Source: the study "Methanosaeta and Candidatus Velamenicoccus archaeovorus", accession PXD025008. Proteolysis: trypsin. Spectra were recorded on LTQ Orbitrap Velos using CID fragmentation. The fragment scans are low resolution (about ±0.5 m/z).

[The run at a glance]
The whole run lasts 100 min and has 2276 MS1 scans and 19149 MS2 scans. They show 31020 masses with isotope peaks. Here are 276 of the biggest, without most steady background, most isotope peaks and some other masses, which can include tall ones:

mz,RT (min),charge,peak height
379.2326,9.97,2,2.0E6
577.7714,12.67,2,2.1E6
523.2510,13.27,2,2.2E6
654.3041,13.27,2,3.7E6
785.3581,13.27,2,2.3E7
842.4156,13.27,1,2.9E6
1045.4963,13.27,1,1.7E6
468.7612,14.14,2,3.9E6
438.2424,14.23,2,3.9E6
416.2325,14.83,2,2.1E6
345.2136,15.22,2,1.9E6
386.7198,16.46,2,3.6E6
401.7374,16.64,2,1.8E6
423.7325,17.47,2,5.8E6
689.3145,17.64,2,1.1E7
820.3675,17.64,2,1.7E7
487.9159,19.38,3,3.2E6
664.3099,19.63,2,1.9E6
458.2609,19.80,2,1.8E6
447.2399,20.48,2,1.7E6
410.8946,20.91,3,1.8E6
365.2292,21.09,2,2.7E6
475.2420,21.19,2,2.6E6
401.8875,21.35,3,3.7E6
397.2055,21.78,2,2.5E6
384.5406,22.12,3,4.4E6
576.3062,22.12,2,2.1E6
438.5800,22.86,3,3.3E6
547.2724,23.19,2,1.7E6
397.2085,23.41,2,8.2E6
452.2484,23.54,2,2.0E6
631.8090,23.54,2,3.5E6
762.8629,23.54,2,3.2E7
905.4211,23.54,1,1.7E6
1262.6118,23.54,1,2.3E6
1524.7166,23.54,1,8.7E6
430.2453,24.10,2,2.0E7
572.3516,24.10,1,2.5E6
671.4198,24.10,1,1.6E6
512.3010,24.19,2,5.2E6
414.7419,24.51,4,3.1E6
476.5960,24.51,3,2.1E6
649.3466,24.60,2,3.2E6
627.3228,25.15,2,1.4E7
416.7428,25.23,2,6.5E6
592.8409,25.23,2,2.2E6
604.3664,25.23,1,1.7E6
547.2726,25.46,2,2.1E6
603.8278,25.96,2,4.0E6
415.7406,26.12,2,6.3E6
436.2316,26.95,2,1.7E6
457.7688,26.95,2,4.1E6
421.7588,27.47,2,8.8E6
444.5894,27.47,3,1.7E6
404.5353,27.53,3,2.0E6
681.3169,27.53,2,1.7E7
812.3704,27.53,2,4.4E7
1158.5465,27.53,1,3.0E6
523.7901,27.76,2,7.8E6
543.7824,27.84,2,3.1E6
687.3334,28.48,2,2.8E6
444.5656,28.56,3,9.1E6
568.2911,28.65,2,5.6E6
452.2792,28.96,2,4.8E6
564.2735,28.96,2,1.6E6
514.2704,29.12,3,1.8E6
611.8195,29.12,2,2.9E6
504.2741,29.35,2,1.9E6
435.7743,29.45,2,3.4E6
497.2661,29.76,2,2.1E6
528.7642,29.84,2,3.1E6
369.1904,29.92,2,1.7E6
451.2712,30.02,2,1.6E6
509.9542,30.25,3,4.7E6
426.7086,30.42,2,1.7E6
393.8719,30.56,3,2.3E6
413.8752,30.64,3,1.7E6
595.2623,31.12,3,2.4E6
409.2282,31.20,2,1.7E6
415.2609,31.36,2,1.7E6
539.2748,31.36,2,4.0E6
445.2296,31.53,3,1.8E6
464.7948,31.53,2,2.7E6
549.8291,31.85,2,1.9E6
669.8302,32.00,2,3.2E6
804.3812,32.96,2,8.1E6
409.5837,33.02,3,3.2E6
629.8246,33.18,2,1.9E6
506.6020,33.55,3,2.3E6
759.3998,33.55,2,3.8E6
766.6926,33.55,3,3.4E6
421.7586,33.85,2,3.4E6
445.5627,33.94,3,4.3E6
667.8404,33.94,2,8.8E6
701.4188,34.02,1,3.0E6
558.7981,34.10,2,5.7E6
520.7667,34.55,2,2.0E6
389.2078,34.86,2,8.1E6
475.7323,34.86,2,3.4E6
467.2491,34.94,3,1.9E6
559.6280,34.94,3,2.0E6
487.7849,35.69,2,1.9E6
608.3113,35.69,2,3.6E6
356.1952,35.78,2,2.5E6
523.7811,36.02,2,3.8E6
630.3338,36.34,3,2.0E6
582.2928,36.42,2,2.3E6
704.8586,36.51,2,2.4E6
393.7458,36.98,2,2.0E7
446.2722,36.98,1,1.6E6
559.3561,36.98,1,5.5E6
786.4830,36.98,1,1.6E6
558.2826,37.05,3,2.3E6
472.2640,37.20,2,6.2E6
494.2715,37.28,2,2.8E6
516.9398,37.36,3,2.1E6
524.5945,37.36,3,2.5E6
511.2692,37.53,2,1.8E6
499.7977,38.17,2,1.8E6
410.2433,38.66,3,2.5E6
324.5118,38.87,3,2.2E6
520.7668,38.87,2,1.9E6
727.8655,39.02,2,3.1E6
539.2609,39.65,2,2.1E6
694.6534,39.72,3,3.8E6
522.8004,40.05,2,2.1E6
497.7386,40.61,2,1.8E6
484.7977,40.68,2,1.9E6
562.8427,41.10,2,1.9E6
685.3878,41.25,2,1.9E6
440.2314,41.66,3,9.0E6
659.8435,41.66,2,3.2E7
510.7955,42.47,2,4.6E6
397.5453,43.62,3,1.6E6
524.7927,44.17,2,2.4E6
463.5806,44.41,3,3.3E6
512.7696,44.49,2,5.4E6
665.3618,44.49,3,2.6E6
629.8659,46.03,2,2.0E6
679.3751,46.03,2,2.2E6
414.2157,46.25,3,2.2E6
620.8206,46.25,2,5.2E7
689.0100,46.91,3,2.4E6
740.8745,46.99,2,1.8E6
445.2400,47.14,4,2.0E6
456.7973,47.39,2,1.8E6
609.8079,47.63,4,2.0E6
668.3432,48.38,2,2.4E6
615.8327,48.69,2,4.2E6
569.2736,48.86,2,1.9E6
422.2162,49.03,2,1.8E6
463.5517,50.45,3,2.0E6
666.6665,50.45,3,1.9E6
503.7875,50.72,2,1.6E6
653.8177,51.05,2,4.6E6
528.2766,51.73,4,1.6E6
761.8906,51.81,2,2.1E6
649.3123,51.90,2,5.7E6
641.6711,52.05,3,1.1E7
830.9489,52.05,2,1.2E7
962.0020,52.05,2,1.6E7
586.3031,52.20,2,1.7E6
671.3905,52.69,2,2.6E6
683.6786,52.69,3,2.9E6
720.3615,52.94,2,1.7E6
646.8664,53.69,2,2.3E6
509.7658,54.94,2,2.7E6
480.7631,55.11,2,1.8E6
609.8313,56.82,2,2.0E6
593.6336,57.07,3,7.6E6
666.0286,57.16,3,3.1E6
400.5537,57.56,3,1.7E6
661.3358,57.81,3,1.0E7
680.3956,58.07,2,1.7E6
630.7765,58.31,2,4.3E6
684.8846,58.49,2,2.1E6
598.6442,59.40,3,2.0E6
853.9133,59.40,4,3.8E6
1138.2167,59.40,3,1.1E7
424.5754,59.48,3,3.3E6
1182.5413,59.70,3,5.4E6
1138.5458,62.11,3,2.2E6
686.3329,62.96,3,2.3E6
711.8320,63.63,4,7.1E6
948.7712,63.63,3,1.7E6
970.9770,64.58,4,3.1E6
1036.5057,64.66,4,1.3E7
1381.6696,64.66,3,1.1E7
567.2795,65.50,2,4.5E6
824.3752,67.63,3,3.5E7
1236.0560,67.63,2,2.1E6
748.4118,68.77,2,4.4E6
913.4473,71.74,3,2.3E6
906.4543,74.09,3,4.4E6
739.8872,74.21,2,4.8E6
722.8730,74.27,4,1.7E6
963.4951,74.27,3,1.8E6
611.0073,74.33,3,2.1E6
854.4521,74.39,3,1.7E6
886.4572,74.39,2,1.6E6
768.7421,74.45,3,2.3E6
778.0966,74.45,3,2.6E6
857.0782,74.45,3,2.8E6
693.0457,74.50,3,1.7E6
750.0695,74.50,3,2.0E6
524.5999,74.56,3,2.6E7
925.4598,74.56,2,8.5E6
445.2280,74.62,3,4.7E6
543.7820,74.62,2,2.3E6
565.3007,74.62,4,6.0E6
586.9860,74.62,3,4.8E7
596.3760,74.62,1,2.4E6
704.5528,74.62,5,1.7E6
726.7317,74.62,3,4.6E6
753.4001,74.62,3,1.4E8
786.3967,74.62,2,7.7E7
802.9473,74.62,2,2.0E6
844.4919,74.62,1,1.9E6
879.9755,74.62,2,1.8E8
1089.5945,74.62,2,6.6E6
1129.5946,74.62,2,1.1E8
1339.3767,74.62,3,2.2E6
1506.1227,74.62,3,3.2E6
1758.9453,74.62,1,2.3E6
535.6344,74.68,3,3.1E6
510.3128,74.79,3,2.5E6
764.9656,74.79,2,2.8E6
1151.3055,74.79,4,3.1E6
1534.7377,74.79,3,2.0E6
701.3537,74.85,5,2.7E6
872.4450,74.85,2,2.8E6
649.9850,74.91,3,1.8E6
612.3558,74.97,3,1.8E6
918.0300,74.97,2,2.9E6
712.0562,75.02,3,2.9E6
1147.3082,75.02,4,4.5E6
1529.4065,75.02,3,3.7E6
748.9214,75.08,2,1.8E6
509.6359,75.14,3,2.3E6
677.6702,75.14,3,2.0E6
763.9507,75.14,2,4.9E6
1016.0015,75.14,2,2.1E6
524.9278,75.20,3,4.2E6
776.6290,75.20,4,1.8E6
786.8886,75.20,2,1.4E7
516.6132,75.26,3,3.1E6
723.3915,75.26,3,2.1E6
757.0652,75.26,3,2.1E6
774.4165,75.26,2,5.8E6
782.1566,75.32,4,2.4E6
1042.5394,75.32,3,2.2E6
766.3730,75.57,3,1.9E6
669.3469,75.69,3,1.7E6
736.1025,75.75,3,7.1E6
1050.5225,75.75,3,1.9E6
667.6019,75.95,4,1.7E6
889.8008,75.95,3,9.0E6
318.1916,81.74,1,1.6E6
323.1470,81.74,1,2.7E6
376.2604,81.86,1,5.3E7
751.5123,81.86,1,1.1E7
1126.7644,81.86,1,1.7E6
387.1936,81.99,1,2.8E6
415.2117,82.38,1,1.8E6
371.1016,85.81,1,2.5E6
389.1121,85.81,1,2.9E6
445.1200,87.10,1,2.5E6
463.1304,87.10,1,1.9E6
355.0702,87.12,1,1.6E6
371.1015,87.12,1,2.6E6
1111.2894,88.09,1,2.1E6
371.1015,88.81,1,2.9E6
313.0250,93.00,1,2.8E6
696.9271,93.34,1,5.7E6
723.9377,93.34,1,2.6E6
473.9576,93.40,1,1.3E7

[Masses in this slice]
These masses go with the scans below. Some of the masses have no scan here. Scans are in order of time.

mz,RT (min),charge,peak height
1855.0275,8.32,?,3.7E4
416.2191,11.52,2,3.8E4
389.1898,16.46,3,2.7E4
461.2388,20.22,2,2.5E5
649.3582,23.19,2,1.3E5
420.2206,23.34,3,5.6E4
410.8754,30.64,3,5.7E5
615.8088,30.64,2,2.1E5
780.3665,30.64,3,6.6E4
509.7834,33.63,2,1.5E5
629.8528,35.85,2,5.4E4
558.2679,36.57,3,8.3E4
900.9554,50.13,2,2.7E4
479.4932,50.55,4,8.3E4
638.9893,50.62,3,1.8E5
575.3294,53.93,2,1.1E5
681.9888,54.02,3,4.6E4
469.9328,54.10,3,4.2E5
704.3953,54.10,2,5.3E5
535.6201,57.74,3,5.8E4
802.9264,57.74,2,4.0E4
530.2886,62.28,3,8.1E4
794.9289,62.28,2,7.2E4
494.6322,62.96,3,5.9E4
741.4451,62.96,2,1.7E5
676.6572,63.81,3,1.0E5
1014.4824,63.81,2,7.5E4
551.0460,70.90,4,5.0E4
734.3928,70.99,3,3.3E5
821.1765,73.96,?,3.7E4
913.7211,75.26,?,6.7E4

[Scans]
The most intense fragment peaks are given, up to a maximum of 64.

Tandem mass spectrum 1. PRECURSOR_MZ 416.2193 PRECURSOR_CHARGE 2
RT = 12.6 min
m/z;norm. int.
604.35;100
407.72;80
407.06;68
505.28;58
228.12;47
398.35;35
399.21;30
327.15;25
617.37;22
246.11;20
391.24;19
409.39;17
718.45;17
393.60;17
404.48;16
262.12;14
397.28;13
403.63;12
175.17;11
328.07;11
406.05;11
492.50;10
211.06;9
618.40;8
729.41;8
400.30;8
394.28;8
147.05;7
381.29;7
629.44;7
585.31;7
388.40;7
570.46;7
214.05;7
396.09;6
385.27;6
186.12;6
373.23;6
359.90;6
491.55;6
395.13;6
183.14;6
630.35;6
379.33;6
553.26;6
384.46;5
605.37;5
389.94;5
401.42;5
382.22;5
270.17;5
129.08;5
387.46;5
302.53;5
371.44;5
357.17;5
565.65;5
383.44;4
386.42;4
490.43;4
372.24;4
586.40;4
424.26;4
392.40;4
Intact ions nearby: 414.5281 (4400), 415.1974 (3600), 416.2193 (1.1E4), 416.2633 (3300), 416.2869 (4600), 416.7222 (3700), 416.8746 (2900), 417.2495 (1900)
What each peak is: 175.17 y1 +R, 262.12 y2 +S, 391.24 y3 +E, 505.28 y4 +N, 604.35 y5 +V, 718.45 y6 +N, 228.12 b2 +LN, 327.15 b3 +V, 570.46 b5 +NE, 373.23 y3-18, 211.06 b2-17, 424.26 b4-17, 553.26 b5-17, 407.06 p-18^2, 392.40 y3 M+1, 605.37 y5 M+1
Candidate: LNVNESR (confidence 98%)

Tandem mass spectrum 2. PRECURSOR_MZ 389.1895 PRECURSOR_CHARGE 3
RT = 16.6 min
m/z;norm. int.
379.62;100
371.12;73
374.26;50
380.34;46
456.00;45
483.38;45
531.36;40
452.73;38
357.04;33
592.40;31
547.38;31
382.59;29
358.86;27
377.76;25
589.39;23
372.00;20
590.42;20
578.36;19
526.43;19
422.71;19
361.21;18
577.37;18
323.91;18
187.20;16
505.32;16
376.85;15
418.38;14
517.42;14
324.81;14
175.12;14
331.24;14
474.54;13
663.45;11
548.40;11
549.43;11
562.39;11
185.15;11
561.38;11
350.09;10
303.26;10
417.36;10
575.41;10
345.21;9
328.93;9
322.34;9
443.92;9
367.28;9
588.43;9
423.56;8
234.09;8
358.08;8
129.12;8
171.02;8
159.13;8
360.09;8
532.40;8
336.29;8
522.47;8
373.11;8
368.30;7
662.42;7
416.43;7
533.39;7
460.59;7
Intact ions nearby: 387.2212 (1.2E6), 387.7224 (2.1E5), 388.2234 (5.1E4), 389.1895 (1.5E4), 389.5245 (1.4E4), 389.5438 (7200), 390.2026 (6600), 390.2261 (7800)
What each peak is: 175.12 y1 +R, 303.26 y2 +Q, 374.26 y3 +A, 505.32 y4 +M, 452.73 y7^2 +RNE, 526.43 y8^2 +F, 331.24 b5^2, 234.09 a2
Candidate: NFRNEMAQR (confidence 99%)

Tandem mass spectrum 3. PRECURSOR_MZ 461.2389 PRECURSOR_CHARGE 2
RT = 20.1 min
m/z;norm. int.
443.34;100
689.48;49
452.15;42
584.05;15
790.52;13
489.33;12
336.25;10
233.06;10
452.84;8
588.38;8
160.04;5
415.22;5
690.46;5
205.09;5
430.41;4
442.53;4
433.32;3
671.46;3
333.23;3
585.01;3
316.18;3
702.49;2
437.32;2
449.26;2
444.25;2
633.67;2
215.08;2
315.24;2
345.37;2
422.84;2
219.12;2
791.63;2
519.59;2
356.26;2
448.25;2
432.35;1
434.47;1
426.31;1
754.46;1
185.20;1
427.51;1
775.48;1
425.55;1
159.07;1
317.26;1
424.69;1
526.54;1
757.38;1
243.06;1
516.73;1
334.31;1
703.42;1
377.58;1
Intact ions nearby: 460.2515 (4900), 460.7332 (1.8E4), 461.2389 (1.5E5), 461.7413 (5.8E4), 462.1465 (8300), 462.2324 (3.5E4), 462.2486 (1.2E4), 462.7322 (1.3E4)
What each peak is: 489.33 y5, 588.38 y6 +V, 689.48 y7 +T, 790.52 y8 +T, 233.06 b2 +MT, 433.32 b4 +TV, 671.46 y7-18, 336.25 y7-18^2, 215.08 b2-18, 316.18 b3-18, 205.09 a2, 452.15 p-18^2, 690.46 y7 M+1, 791.63 y8 M+1
Candidate: MTTVGDAVK (confidence 99%)

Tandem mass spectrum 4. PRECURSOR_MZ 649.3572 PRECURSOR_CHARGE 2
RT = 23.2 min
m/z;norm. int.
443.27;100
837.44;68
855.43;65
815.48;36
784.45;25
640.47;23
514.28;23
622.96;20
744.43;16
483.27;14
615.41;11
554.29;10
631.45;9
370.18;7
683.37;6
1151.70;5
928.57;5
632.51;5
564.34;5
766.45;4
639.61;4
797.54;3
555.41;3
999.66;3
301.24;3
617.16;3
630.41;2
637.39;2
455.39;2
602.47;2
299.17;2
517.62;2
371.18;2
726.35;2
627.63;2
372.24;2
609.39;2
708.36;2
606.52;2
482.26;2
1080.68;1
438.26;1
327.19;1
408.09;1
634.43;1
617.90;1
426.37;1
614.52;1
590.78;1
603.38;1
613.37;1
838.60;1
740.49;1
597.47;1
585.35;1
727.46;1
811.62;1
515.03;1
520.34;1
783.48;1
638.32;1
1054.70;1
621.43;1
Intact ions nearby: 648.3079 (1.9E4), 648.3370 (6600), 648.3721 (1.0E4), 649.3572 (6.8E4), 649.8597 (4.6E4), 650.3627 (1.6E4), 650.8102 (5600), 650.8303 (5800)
What each peak is: 443.27 y4, 514.28 y5 +A, 615.41 y6 +T, 744.43 y7 +E, 815.48 y8 +A, 928.57 y9 +I, 999.66 y10 +A, 564.34 y11^2 +Q, 299.17 b3 +AVQ, 370.18 b4 +A, 483.27 b5 +I, 554.29 b6 +A, 683.37 b7 +E, 784.45 b8 +T, 855.43 b9 +A, 1151.70 b12 +PQA, 797.54 y8-18, 766.45 b8-18, 837.44 b9-18, 455.39 a5, 640.47 p-18^2, 371.18 b4 M+1, 555.41 b6 M+1, 838.60 b9-18 M+1
Candidate: AVQAIAETAPQAK (confidence 99%)

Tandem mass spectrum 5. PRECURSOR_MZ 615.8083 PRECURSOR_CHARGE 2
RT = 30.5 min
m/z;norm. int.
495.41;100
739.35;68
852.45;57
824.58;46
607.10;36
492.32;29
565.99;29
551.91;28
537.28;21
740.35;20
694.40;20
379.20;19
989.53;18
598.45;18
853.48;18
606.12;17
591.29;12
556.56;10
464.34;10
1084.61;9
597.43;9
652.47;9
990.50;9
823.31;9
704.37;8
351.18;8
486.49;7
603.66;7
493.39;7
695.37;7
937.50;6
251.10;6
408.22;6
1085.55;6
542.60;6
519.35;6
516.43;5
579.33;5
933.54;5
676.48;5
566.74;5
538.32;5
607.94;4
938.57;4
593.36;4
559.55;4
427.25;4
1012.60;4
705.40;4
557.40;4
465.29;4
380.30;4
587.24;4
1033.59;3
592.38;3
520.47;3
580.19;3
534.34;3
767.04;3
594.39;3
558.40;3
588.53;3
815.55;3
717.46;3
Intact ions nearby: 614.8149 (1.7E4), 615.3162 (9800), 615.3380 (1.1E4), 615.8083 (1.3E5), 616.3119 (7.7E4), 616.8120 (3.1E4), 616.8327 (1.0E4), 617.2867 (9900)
What each peak is: 408.22 y3 +NFK, 537.28 y4 +E, 652.47 y5 +D, 739.35 y6 +S, 852.45 y7 +L, 989.53 y8 +H, 495.41 y8^2, 551.91 y9^2 +I, 379.20 b4, 492.32 b5 +L, 579.33 b6 +S, 694.40 b7 +D, 823.31 b8 +E, 937.50 b9 +N, 519.35 y4-18, 351.18 a4, 464.34 a5, 1084.61 b10 or y9-18, 607.10 p-18^2, 380.30 b4 M+1, 493.39 b5 M+1, 538.32 y4 M+1, 695.37 b7 M+1, 740.35 y6 M+1, 853.48 y7 M+1, 938.57 b9 M+1, 990.50 y8 M+1
Candidate: GAIHLSDENFK (confidence 99%)

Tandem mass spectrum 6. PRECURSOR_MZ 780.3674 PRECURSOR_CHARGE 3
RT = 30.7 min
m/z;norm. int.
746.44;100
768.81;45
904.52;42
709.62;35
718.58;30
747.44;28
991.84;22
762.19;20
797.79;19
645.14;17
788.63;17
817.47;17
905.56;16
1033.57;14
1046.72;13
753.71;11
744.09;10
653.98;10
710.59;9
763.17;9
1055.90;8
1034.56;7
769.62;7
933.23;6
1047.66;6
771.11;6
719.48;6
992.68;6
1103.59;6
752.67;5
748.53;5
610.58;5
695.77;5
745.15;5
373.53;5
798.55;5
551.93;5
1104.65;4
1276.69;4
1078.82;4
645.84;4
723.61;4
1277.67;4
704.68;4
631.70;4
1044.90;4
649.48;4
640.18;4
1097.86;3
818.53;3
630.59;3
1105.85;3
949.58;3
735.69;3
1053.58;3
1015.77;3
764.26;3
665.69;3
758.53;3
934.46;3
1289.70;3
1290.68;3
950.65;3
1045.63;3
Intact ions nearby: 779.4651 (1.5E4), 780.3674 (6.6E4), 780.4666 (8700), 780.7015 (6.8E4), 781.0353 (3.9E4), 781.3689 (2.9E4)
What each peak is: 649.48 y6, 746.44 y7 +P, 817.47 y8 +A, 904.52 y9 +S, 1033.57 y10 +E, 610.58 y11^2 +W, 1276.69 y12 +G, 991.84 y19^2, 653.98 b12^2, 718.58 b13^2 +E, 762.19 b14^2 +S, 797.79 b15^2 +A, 1053.58 b20^2, 645.14 b12-18^2, 709.62 b13-18^2, 788.63 b15-18^2, 1046.72 y20-18^2 or b10-17, 747.44 y7 M+1, 818.53 y8 M+1, 905.56 y9 M+1, 1034.56 y10 M+1, 1277.67 y12 M+1
Candidate: QTQPAGHTEIGWESAPSQEASK (confidence 99%)

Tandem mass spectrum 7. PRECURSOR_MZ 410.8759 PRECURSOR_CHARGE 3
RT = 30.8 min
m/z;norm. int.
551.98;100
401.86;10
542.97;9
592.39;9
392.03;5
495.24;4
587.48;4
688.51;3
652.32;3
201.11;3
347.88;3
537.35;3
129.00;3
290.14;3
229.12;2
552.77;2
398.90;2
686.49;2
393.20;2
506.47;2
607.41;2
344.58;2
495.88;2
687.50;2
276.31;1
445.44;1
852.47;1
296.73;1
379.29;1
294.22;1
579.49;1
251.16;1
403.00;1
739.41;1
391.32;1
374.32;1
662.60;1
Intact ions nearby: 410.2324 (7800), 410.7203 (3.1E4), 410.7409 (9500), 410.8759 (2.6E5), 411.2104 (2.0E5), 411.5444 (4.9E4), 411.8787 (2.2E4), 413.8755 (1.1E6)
Same neutral mass as scan 5, at another charge and at about the same time. Shared peaks include that scan's y4, y5, y7, y8^2 and y9^2.
What each peak is: 537.35 y4, 652.32 y5 +D, 852.47 y7 +LS, 495.24 y8^2 +H, 551.98 y9^2 +I, 587.48 y10^2 +A, 392.03 y10^3, 129.00 b2 +GA, 290.14 b6^2, 347.88 b7^2 +D, 542.97 b10^2 or y9-18^2
Candidate: GAIHLSDENFK (confidence 99%)

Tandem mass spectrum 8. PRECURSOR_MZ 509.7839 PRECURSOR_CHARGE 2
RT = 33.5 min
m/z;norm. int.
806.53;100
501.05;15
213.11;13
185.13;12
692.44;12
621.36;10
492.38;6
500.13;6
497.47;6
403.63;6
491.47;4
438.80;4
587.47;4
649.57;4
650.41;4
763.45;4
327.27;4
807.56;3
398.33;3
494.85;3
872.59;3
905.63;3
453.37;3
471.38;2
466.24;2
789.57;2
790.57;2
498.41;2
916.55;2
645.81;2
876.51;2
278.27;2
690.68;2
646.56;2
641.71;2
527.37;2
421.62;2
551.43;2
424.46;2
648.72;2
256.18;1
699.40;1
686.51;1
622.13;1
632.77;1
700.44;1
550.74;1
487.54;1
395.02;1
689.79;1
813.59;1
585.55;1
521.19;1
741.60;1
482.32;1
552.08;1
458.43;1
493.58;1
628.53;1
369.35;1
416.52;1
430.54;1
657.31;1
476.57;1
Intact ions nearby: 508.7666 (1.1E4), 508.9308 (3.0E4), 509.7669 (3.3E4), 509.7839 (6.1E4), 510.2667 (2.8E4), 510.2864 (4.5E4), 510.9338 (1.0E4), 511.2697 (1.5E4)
What each peak is: 492.38 y4, 621.36 y5 +E, 692.44 y6 +A, 806.53 y7 +N, 905.63 y8 +V, 453.37 y8^2, 213.11 b2 +LV, 327.27 b3 +N, 398.33 b4 +A, 872.59 b8, 185.13 a2, 501.05 p-18^2, 493.58 y4 M+1, 807.56 y7 M+1
Candidate: LVNAETIMK (confidence 99%)

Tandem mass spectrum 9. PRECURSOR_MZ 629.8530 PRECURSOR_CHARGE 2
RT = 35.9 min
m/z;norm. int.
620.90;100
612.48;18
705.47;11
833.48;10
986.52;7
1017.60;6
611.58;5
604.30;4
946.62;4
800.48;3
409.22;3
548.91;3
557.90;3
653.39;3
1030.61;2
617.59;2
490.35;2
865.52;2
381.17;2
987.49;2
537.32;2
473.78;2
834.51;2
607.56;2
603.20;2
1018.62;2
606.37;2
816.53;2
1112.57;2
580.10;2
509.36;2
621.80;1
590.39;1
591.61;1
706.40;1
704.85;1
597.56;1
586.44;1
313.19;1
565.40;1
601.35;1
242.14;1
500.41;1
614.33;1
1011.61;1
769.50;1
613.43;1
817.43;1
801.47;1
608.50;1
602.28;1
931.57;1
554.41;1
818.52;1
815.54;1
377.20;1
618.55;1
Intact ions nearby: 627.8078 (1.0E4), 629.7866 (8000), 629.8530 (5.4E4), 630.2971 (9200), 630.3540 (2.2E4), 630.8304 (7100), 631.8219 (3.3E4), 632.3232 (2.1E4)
What each peak is: 490.35 y4, 604.30 y5 +N, 705.47 y6 +T, 833.48 y7 +Q, 946.62 y8 +L, 1017.60 y9 +A, 409.22 b4-17, 865.52 b8-17, 620.90 p-18^2, 706.40 y6 M+1, 834.51 y7 M+1, 1018.62 y9 M+1
Candidate: QLALQTNLETK (confidence 99%)

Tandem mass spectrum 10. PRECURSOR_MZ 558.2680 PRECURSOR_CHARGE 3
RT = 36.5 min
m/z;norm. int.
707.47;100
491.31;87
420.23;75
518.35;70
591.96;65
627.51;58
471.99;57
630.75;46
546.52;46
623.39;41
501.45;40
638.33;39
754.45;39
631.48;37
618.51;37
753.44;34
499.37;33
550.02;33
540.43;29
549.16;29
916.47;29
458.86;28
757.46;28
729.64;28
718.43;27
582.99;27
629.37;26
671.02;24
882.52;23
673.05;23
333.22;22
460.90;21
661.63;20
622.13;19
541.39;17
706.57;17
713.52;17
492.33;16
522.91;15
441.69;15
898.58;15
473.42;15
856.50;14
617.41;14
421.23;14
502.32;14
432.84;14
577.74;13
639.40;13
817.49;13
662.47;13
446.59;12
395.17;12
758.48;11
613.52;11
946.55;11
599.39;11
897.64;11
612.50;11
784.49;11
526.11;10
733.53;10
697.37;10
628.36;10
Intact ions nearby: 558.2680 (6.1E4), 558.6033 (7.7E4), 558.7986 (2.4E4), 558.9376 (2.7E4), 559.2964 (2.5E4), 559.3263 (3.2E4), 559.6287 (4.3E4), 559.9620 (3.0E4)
What each peak is: 333.22 y3 +ASR, 420.23 y4 +S, 491.31 y5 +A, 638.33 y6 +F, 753.44 y7 +D, 916.47 y8 +Y, 458.86 y8^2, 522.91 y9^2 +Q, 501.45 b5, 629.37 b7 +GA, 757.46 b8 +Q, 460.90 b9^2 +Y, 518.35 b10^2 +D, 591.96 b11^2 +F, 627.51 b12^2 +A, 671.02 b13^2 +S, 618.51 b12-18^2, 706.57 b14^2 or y14-18^2, 421.23 y4 M+1, 492.33 y5 M+1, 502.32 b5 M+1, 639.40 y6 M+1, 758.48 b8 M+1
Candidate: KDSGLGAQYDFASASR (confidence 99%)

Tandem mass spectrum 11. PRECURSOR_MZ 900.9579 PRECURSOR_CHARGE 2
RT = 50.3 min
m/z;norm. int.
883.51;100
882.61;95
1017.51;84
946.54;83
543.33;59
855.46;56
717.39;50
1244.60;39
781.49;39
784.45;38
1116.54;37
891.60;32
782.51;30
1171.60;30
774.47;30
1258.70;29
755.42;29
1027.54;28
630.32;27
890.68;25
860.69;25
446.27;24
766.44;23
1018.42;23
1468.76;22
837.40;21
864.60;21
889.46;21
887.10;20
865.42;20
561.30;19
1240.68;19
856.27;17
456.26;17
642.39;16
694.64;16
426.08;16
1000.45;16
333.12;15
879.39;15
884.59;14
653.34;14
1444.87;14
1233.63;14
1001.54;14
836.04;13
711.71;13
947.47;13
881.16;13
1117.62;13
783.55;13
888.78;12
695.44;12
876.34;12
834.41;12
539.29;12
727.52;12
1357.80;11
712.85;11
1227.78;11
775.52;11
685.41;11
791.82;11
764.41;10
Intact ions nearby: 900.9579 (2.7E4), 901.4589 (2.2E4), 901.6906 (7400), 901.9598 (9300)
What each peak is: 333.12 y3 +SAR, 446.27 y4 +I, 543.33 y5 +P, 630.32 y6 +S, 717.39 y7 +S, 774.47 y8 +G, 889.46 y9 +D, 946.54 y10 +G, 1017.51 y11 +A, 1116.54 y12 +V, 1244.60 y13 +Q, 1357.80 y14 +I, 1444.87 y15 +S, 685.41 b7, 784.45 b8 +V, 855.46 b9 +A, 1027.54 b11 +GD, 1171.60 b13 +GS, 1258.70 b14 +S, 1468.76 b16 +PI, 1000.45 y11-17, 539.29 b6-18, 766.44 b8-18, 837.40 b9-18, 1240.68 b14-18, 891.60 p-18^2, 775.52 y8 M+1, 856.27 b9 M+1, 947.47 y10 M+1, 1018.42 y11 M+1, 1117.62 y12 M+1
Candidate: DGALSIQVAGDGSSPISAR (confidence 99%)

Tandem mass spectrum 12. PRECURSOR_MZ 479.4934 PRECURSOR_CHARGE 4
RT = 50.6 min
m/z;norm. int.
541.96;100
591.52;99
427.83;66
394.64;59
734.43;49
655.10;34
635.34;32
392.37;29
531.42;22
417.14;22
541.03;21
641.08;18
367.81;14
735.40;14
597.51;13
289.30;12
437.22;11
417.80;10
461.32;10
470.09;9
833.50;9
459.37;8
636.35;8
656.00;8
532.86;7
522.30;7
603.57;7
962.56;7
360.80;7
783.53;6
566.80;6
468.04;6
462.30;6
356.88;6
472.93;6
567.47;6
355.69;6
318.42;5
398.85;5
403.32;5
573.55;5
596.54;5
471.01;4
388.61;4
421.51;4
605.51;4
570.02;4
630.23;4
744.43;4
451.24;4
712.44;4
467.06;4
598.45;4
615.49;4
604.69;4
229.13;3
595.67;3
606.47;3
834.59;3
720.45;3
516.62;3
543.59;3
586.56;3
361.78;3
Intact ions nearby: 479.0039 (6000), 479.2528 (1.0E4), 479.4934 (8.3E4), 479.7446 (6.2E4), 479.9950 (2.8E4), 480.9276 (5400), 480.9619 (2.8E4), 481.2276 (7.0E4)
What each peak is: 597.51 y5, 712.44 y6 +D, 783.53 y7 +A, 392.37 y7^2, 541.96 y10^2 +EVA, 591.52 y11^2 +V, 394.64 y11^3, 641.08 y12^2 +V, 522.30 b4, 635.34 b5 +L, 734.43 b6 +V, 367.81 b6^2, 833.50 b7 +V, 417.14 b7^2, 962.56 b8 +E, 531.42 b9^2 +V, 427.83 y8^2 or y12^3, 598.45 y5 M+1, 636.35 b5 M+1, 735.40 b6 M+1, 834.59 b7 M+1
Candidate: KDDYLVVEVAADADHVR (confidence 99%)

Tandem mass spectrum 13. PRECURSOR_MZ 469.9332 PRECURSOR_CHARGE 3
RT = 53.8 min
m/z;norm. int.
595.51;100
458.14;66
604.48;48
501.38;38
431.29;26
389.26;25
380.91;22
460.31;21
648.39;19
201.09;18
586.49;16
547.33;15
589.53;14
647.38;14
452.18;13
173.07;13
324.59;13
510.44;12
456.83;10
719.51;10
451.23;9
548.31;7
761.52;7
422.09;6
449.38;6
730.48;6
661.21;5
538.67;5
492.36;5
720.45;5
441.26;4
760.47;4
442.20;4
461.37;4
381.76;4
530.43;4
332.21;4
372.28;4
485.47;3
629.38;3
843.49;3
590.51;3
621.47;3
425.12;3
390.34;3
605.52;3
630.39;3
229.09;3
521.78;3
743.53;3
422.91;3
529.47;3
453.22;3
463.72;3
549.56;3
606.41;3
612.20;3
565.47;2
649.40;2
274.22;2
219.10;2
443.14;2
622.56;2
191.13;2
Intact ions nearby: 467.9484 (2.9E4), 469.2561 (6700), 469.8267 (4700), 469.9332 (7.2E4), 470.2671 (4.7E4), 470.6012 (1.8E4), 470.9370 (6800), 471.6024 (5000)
What each peak is: 332.21 y3 +ANK, 389.26 y4 +G, 460.31 y5 +A, 547.33 y6 +S, 648.39 y7 +T, 761.52 y8 +L, 604.48 y12^2, 201.09 b2 +TV, 449.38 b4 +FT, 647.38 b6 +VV, 760.47 b7 +L, 380.91 b7^2, 510.44 b10^2 +TSA, 595.51 y12-18^2, 629.38 b6-18, 501.38 b10-18^2, 390.34 y4 M+1, 461.37 y5 M+1, 649.40 y7 M+1
Candidate: TVFTVVLTSAGANK (confidence 99%)

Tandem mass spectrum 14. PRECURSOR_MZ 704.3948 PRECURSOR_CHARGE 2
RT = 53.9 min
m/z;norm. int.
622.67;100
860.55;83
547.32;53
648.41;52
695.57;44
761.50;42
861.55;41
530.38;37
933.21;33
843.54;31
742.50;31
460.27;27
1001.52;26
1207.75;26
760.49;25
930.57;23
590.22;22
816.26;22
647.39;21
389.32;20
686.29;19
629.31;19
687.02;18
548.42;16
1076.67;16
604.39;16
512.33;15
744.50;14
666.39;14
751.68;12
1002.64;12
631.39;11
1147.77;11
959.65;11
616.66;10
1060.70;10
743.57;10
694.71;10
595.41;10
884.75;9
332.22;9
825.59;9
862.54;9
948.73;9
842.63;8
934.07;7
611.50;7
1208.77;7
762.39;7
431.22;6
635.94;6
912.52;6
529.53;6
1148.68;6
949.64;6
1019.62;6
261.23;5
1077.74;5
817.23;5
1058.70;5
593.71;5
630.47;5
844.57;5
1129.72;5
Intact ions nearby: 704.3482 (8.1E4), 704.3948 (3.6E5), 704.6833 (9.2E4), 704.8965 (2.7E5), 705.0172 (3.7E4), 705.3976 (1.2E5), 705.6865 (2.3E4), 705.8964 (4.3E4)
Same neutral mass as scan 13, at another charge and at about the same time. The peaks in common include scan 13's b7, y3, y4, y5, y6, y7, y8 and y12^2.
What each peak is: 261.23 y2 +NK, 332.22 y3 +A, 389.32 y4 +G, 460.27 y5 +A, 547.32 y6 +S, 648.41 y7 +T, 761.50 y8 +L, 860.55 y9 +V, 959.65 y10 +V, 1060.70 y11 +T, 1207.75 y12 +F, 604.39 y12^2, 548.42 b5, 647.39 b6 +V, 760.49 b7 +L, 948.73 b9 +TS, 1019.62 b10 +A, 1076.67 b11 +G, 1147.77 b12 +A, 631.39 y7-17, 744.50 y8-17, 595.41 y12-18^2, 431.22 b4-18, 530.38 b5-18, 742.50 b7-18, 930.57 b9-18, 1058.70 b11-18, 1129.72 b12-18, 843.54 b8-18 or y9-17, 695.57 p-18^2, 743.57 b7-18 M+1, 762.39 y8 M+1, 949.64 b9 M+1, 1077.74 b11 M+1, 1148.68 b12 M+1, 1208.77 y12 M+1
Candidate: TVFTVVLTSAGANK (confidence 99%)

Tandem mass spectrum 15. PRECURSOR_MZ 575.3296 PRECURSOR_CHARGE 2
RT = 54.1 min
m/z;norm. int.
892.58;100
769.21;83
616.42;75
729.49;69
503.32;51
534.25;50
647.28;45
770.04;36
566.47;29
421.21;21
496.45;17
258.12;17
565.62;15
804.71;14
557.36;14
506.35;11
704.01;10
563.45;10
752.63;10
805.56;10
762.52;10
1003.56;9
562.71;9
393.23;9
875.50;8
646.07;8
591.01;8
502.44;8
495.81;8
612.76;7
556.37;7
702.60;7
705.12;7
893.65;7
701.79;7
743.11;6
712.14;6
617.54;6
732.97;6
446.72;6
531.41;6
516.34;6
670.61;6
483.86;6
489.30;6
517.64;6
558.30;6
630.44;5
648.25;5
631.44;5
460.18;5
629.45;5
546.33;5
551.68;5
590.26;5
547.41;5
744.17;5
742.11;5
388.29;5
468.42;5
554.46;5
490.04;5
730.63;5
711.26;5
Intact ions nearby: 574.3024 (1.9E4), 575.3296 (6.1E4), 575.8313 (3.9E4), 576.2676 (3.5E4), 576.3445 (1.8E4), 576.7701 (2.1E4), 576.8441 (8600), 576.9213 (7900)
What each peak is: 388.29 y3 +LQK, 503.32 y4 +D, 616.42 y5 +I, 729.49 y6 +I, 892.58 y7 +Y, 258.12 b3 +SGI, 421.21 b4 +Y, 534.25 b5 +I, 647.28 b6 +I, 762.52 b7 +D, 875.50 b8 +L, 1003.56 b9 +Q, 516.34 b5-18, 629.45 b6-18, 393.23 a4, 506.35 a5, 566.47 p-18^2, 617.54 y5 M+1, 648.25 b6 M+1, 730.63 y6 M+1, 893.65 y7 M+1
Candidate: SGIYIIDLQK (confidence 99%)

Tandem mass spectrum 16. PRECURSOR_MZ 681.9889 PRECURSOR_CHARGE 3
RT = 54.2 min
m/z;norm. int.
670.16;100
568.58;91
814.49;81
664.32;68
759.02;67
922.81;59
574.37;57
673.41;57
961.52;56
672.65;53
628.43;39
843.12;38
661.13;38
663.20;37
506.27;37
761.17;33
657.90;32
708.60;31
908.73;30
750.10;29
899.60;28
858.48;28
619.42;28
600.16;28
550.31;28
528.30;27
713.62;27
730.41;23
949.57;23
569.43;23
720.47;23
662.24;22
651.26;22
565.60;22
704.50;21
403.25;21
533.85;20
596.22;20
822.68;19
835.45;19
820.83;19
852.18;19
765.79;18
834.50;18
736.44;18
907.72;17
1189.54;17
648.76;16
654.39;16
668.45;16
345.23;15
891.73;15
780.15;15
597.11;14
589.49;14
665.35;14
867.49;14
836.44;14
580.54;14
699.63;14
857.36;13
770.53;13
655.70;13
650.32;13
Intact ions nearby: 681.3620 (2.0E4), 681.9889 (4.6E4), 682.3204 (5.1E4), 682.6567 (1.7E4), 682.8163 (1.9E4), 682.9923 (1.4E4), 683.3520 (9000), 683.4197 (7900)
What each peak is: 506.27 y4, 619.42 y5 +L, 720.47 y6 +T, 867.49 y7 +F, 657.90 y11^2, 708.60 y12^2 +T, 759.02 y13^2 +T, 852.18 y15^2 +GE, 908.73 y16^2 +I, 528.30 b5, 730.41 b7 +TT, 858.48 b8 +Q, 589.49 b11^2 +DGM[Oxidation], 663.20 b12^2 +F, 713.62 b13^2 +T, 580.54 b11-18^2, 704.50 b13-18^2, 761.17 b14-18^2
Candidate: IDIGETTQDGM[Oxidation]FTLTETR (confidence 99%)

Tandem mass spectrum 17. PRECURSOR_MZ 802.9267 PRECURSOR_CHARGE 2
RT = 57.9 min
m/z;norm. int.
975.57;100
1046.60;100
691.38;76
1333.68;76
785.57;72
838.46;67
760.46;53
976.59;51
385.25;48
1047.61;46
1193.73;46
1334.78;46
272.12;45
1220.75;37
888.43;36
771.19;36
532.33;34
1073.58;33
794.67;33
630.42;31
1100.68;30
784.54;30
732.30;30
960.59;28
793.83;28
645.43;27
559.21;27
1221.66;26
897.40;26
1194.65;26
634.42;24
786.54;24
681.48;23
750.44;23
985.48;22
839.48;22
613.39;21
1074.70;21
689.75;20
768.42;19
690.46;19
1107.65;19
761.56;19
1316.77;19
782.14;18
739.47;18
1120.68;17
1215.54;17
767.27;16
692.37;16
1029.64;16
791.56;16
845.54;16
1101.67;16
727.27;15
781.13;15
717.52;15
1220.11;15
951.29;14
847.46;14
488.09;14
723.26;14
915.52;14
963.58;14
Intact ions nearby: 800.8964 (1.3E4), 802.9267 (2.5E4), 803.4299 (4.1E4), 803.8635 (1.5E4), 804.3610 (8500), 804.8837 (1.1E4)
What each peak is: 272.12 y2 +PR, 385.25 y3 +L, 532.33 y4 +M[Oxidation], 645.43 y5 +L, 760.46 y6 +D, 888.43 y7 +Q, 975.57 y8 +S, 1046.60 y9 +A, 1193.73 y10 +F, 559.21 b5, 630.42 b6 +A, 717.52 b7 +S, 845.54 b8 +Q, 960.59 b9 +D, 1073.58 b10 +L, 1220.75 b11 +M[Oxidation], 1333.68 b12 +L, 1029.64 y9-17, 613.39 b6-17, 1316.77 b12-17, 793.83 p-18^2, 761.56 y6 M+1, 976.59 y8 M+1, 1047.61 y9 M+1, 1074.70 b10 M+1, 1194.65 y10 M+1, 1221.66 b11 M+1, 1334.78 b12 M+1
Candidate: LINAFASQDLM[Oxidation]LPR (confidence 99%)

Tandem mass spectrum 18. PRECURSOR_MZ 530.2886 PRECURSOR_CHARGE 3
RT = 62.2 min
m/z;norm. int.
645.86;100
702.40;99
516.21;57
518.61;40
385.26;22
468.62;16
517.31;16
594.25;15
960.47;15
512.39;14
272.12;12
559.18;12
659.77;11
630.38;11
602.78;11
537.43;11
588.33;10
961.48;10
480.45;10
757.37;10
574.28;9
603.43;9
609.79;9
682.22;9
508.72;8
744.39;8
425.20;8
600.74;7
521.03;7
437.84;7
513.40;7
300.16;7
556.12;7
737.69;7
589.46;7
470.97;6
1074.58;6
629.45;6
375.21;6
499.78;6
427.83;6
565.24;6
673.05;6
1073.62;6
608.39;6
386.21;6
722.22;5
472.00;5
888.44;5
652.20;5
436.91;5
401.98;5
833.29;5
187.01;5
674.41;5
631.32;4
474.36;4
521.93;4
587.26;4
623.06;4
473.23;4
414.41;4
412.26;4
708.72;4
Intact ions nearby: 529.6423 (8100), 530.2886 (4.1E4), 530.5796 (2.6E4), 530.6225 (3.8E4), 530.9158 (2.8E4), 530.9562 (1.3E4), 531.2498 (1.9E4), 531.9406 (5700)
Compared with scan 17, the neutral mass is about 15.99 Da lighter. Recurring here: scan 17's b5, b6, b9, b10, y2 and y3. Moved by the same mass: that scan's y4 to 516.21, y5 to 629.45, y6 to 744.39.
What each peak is: 272.12 y2 +PR, 385.26 y3 +L, 516.21 y4 +M, 629.45 y5 +L, 744.39 y6 +D, 436.91 y7^2 +Q, 480.45 y8^2 +S, 682.22 y12^2, 412.26 b4, 559.18 b5 +F, 630.38 b6 +A, 960.47 b9 +SQD, 1073.62 b10 +L, 537.43 b10^2, 602.78 b11^2 +M, 659.77 b12^2 +L, 594.25 b11-18^2 or b11-17^2, 386.21 y3 M+1, 517.31 y4 M+1, 631.32 b6 M+1, 961.48 b9 M+1
Candidate: LINAFASQDLMLPR (confidence 99%)

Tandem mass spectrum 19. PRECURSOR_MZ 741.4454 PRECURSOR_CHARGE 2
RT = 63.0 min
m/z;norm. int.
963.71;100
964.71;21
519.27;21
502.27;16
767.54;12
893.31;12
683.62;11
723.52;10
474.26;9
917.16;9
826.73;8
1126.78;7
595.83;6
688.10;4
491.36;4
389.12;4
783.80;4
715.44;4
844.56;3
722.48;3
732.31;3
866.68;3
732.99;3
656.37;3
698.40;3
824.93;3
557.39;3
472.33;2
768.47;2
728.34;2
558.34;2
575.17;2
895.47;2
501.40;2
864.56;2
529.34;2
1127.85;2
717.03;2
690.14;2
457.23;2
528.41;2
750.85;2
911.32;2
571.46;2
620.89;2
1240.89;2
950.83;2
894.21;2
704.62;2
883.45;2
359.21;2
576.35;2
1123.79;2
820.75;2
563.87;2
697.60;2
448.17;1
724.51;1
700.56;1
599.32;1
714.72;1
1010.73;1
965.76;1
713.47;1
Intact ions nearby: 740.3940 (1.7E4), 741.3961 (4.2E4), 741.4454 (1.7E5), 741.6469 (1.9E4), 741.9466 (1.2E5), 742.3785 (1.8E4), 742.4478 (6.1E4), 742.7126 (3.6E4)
What each peak is: 472.33 y4, 571.46 y5 +V, 767.54 y7 +PV, 866.68 y8 +V, 963.71 y9 +P, 1126.78 y10 +Y, 656.37 y12^2 +AN, 519.27 b5, 715.44 b7 +PV, 501.40 b5-18, 502.27 b5-17, 698.40 b7-17, 491.36 a5, 768.47 y7 M+1, 964.71 y9 M+1, 1127.85 y10 M+1
Candidate: GLANYPVPVVILAR (confidence 99%)

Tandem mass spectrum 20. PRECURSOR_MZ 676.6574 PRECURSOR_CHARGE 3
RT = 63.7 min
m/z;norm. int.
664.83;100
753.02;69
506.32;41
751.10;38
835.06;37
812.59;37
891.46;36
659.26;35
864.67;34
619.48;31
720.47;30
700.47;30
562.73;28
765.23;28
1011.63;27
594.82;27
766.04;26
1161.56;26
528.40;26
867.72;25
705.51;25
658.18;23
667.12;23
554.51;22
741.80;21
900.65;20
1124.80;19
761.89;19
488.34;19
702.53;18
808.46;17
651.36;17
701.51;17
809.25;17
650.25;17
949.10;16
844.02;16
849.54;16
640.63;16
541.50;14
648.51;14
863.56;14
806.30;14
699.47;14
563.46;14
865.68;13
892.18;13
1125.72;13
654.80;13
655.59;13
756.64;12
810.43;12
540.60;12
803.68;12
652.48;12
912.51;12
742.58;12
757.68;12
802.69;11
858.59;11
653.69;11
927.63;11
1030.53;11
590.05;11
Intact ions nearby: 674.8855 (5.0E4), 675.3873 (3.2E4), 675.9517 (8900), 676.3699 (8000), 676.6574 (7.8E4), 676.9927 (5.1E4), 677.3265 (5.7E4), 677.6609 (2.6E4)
Compared with scan 16, the neutral mass is about 15.99 Da lighter. The peaks in common include that scan's b8, y4, y5 and y6. Shifted by that mass, divided by the ion's charge: that scan's b12^2 to 654.80, b13^2 to 705.51, y12^2 to 700.47, y13^2 to 751.10, y15^2 to 844.02.
What each peak is: 506.32 y4, 619.48 y5 +L, 720.47 y6 +T, 700.47 y12^2, 751.10 y13^2 +T, 844.02 y15^2 +GE, 900.65 y16^2 +I, 858.59 b8, 1030.53 b10 +DG, 1161.56 b11 +M, 654.80 b12^2 +F, 705.51 b13^2 +T, 761.89 b14^2 +L, 812.59 b15^2 +T, 927.63 b17^2 +ET, 488.34 y4-18, 849.54 y7-18, 753.02 b14-18^2, 528.40 b5 or y9^2
Candidate: IDIGETTQDGMFTLTETR (confidence 99%)

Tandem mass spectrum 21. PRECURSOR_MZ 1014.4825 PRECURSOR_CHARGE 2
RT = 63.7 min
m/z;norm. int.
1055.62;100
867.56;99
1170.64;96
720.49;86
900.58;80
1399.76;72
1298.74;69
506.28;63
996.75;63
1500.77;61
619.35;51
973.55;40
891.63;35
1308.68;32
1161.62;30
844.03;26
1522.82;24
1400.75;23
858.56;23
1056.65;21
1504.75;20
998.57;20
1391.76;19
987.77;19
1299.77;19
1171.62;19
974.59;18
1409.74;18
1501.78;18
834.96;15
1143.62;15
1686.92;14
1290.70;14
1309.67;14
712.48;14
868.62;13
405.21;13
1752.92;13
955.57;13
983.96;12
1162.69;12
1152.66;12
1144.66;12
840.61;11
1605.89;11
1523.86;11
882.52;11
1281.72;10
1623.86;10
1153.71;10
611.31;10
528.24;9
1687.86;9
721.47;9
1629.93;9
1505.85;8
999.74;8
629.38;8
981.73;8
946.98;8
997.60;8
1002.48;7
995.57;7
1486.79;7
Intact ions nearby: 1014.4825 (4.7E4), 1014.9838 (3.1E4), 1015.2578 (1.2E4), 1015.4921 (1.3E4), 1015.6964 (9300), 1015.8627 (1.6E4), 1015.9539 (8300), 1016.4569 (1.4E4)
Same neutral mass as scan 20, at another charge and at about the same time. Recurring here: that scan's b8, b11, y4, y5, y6, y15^2 and y16^2.
What each peak is: 405.21 y3 +ETR, 506.28 y4 +T, 619.35 y5 +L, 720.49 y6 +T, 867.56 y7 +F, 998.57 y8 +M, 1055.62 y9 +G, 1170.64 y10 +D, 1298.74 y11 +Q, 1399.76 y12 +T, 1500.77 y13 +T, 1629.93 y14 +E, 1686.92 y15 +G, 844.03 y15^2, 900.58 y16^2 +I, 629.38 b6, 858.56 b8 +TQ, 973.55 b9 +D, 1161.62 b11 +GM, 1308.68 b12 +F, 1409.74 b13 +T, 1522.82 b14 +L, 1623.86 b15 +T, 1752.92 b16 +E, 981.73 y8-17, 1152.66 y10-18, 1281.72 y11-17, 834.96 y15-18^2, 891.63 y16-18^2, 611.31 b6-18, 712.48 b7-18, 840.61 b8-18, 955.57 b9-18, 1143.62 b11-18, 1290.70 b12-18, 1391.76 b13-18, 1504.75 b14-18, 1605.89 b15-18, 1002.48 a10, 528.24 b5 or y9^2, 721.47 y6 M+1, 868.62 y7 M+1, 974.59 b9 M+1, 999.74 y8 M+1, 1056.65 y9 M+1, 1144.66 b11-18 M+1, 1153.71 y10-18 M+1, 1162.69 b11 M+1, 1171.62 y10 M+1, 1299.77 y11 M+1, 1309.67 b12 M+1, 1400.75 y12 M+1, 1501.78 y13 M+1, 1505.85 b14-18 M+1, 1523.86 b14 M+1, 1687.86 y15 M+1
Candidate: IDIGETTQDGMFTLTETR (confidence 99%)

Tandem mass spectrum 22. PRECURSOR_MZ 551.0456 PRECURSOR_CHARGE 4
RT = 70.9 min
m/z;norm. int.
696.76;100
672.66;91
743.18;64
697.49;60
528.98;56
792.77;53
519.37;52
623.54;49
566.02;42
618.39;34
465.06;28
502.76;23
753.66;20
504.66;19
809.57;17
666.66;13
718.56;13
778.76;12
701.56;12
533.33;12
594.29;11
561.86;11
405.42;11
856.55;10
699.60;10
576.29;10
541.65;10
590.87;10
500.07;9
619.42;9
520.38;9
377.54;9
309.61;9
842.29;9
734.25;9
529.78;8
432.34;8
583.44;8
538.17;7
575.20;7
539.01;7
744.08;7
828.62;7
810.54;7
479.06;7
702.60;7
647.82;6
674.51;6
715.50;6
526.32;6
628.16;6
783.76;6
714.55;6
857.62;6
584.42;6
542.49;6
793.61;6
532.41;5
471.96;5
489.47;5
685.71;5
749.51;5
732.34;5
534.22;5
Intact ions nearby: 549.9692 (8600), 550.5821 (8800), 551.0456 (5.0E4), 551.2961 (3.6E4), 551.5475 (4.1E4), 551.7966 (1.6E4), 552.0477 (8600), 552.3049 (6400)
What each peak is: 432.34 y3 +EQR, 519.37 y4 +S, 618.39 y5 +V, 566.02 y10^2, 623.54 y11^2 +D, 753.66 y13^2 +IF, 672.66 y18^3, 701.56 y19^3 +S, 526.32 b5, 583.44 b6 +G, 809.57 b8 +LI, 714.55 b13^2, 743.18 b14^2 +G, 792.77 b15^2 +V, 842.29 b16^2 +V, 696.76 y12^2 or b7, 520.38 y4 M+1, 619.42 y5 M+1, 810.54 b8 M+1
Candidate: VSPELGLIFDPMKGVVSEQR (confidence 99%)

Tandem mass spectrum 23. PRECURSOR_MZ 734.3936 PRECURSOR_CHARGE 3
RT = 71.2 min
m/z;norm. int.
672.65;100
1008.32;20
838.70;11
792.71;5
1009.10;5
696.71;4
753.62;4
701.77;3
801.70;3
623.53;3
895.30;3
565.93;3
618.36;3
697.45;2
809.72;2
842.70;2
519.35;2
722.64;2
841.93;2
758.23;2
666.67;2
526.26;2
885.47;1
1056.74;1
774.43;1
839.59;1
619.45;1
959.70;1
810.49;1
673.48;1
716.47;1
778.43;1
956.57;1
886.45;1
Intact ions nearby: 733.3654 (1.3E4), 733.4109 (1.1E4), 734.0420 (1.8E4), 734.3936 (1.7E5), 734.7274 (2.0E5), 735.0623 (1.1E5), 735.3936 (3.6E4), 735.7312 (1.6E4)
Same neutral mass as scan 22, at another charge and at about the same time. Recurring here: that scan's b8, b15^2, y4, y5, y10^2, y11^2, y13^2 and y18^3.
What each peak is: 519.35 y4, 618.36 y5 +V, 565.93 y10^2, 623.53 y11^2 +D, 753.62 y13^2 +IF, 838.70 y15^2 +GL, 895.30 y16^2 +L, 1008.32 y18^2 +PE, 672.65 y18^3, 809.72 b8, 792.71 b15^2, 619.45 y5 M+1
Candidate: VSPELGLIFDPMKGVVSEQR (confidence 99%)

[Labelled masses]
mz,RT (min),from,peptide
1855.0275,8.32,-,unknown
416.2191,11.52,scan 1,LNVNESR
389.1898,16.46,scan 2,NFRNEMAQR
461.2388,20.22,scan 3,MTTVGDAVK
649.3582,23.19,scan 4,AVQAIAETAPQAK
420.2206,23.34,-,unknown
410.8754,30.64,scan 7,GAIHLSDENFK
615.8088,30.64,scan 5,GAIHLSDENFK
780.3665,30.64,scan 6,QTQPAGHTEIGWESAPSQEASK
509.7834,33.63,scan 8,LVNAETIMK
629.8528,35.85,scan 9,QLALQTNLETK
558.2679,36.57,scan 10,KDSGLGAQYDFASASR
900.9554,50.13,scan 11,DGALSIQVAGDGSSPISAR
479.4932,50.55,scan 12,KDDYLVVEVAADADHVR
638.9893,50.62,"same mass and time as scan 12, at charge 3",KDDYLVVEVAADADHVR
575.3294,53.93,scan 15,SGIYIIDLQK
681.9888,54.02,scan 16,IDIGETTQDGM[Oxidation]FTLTETR
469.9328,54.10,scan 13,TVFTVVLTSAGANK
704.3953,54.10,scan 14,TVFTVVLTSAGANK
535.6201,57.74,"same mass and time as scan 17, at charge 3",LINAFASQDLM[Oxidation]LPR
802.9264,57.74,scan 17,LINAFASQDLM[Oxidation]LPR
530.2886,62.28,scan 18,LINAFASQDLMLPR
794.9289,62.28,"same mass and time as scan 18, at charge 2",LINAFASQDLMLPR
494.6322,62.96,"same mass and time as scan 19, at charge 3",GLANYPVPVVILAR
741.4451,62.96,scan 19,GLANYPVPVVILAR
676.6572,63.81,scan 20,IDIGETTQDGMFTLTETR
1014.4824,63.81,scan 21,IDIGETTQDGMFTLTETR
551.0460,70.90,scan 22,VSPELGLIFDPMKGVVSEQR
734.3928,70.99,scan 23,VSPELGLIFDPMKGVVSEQR
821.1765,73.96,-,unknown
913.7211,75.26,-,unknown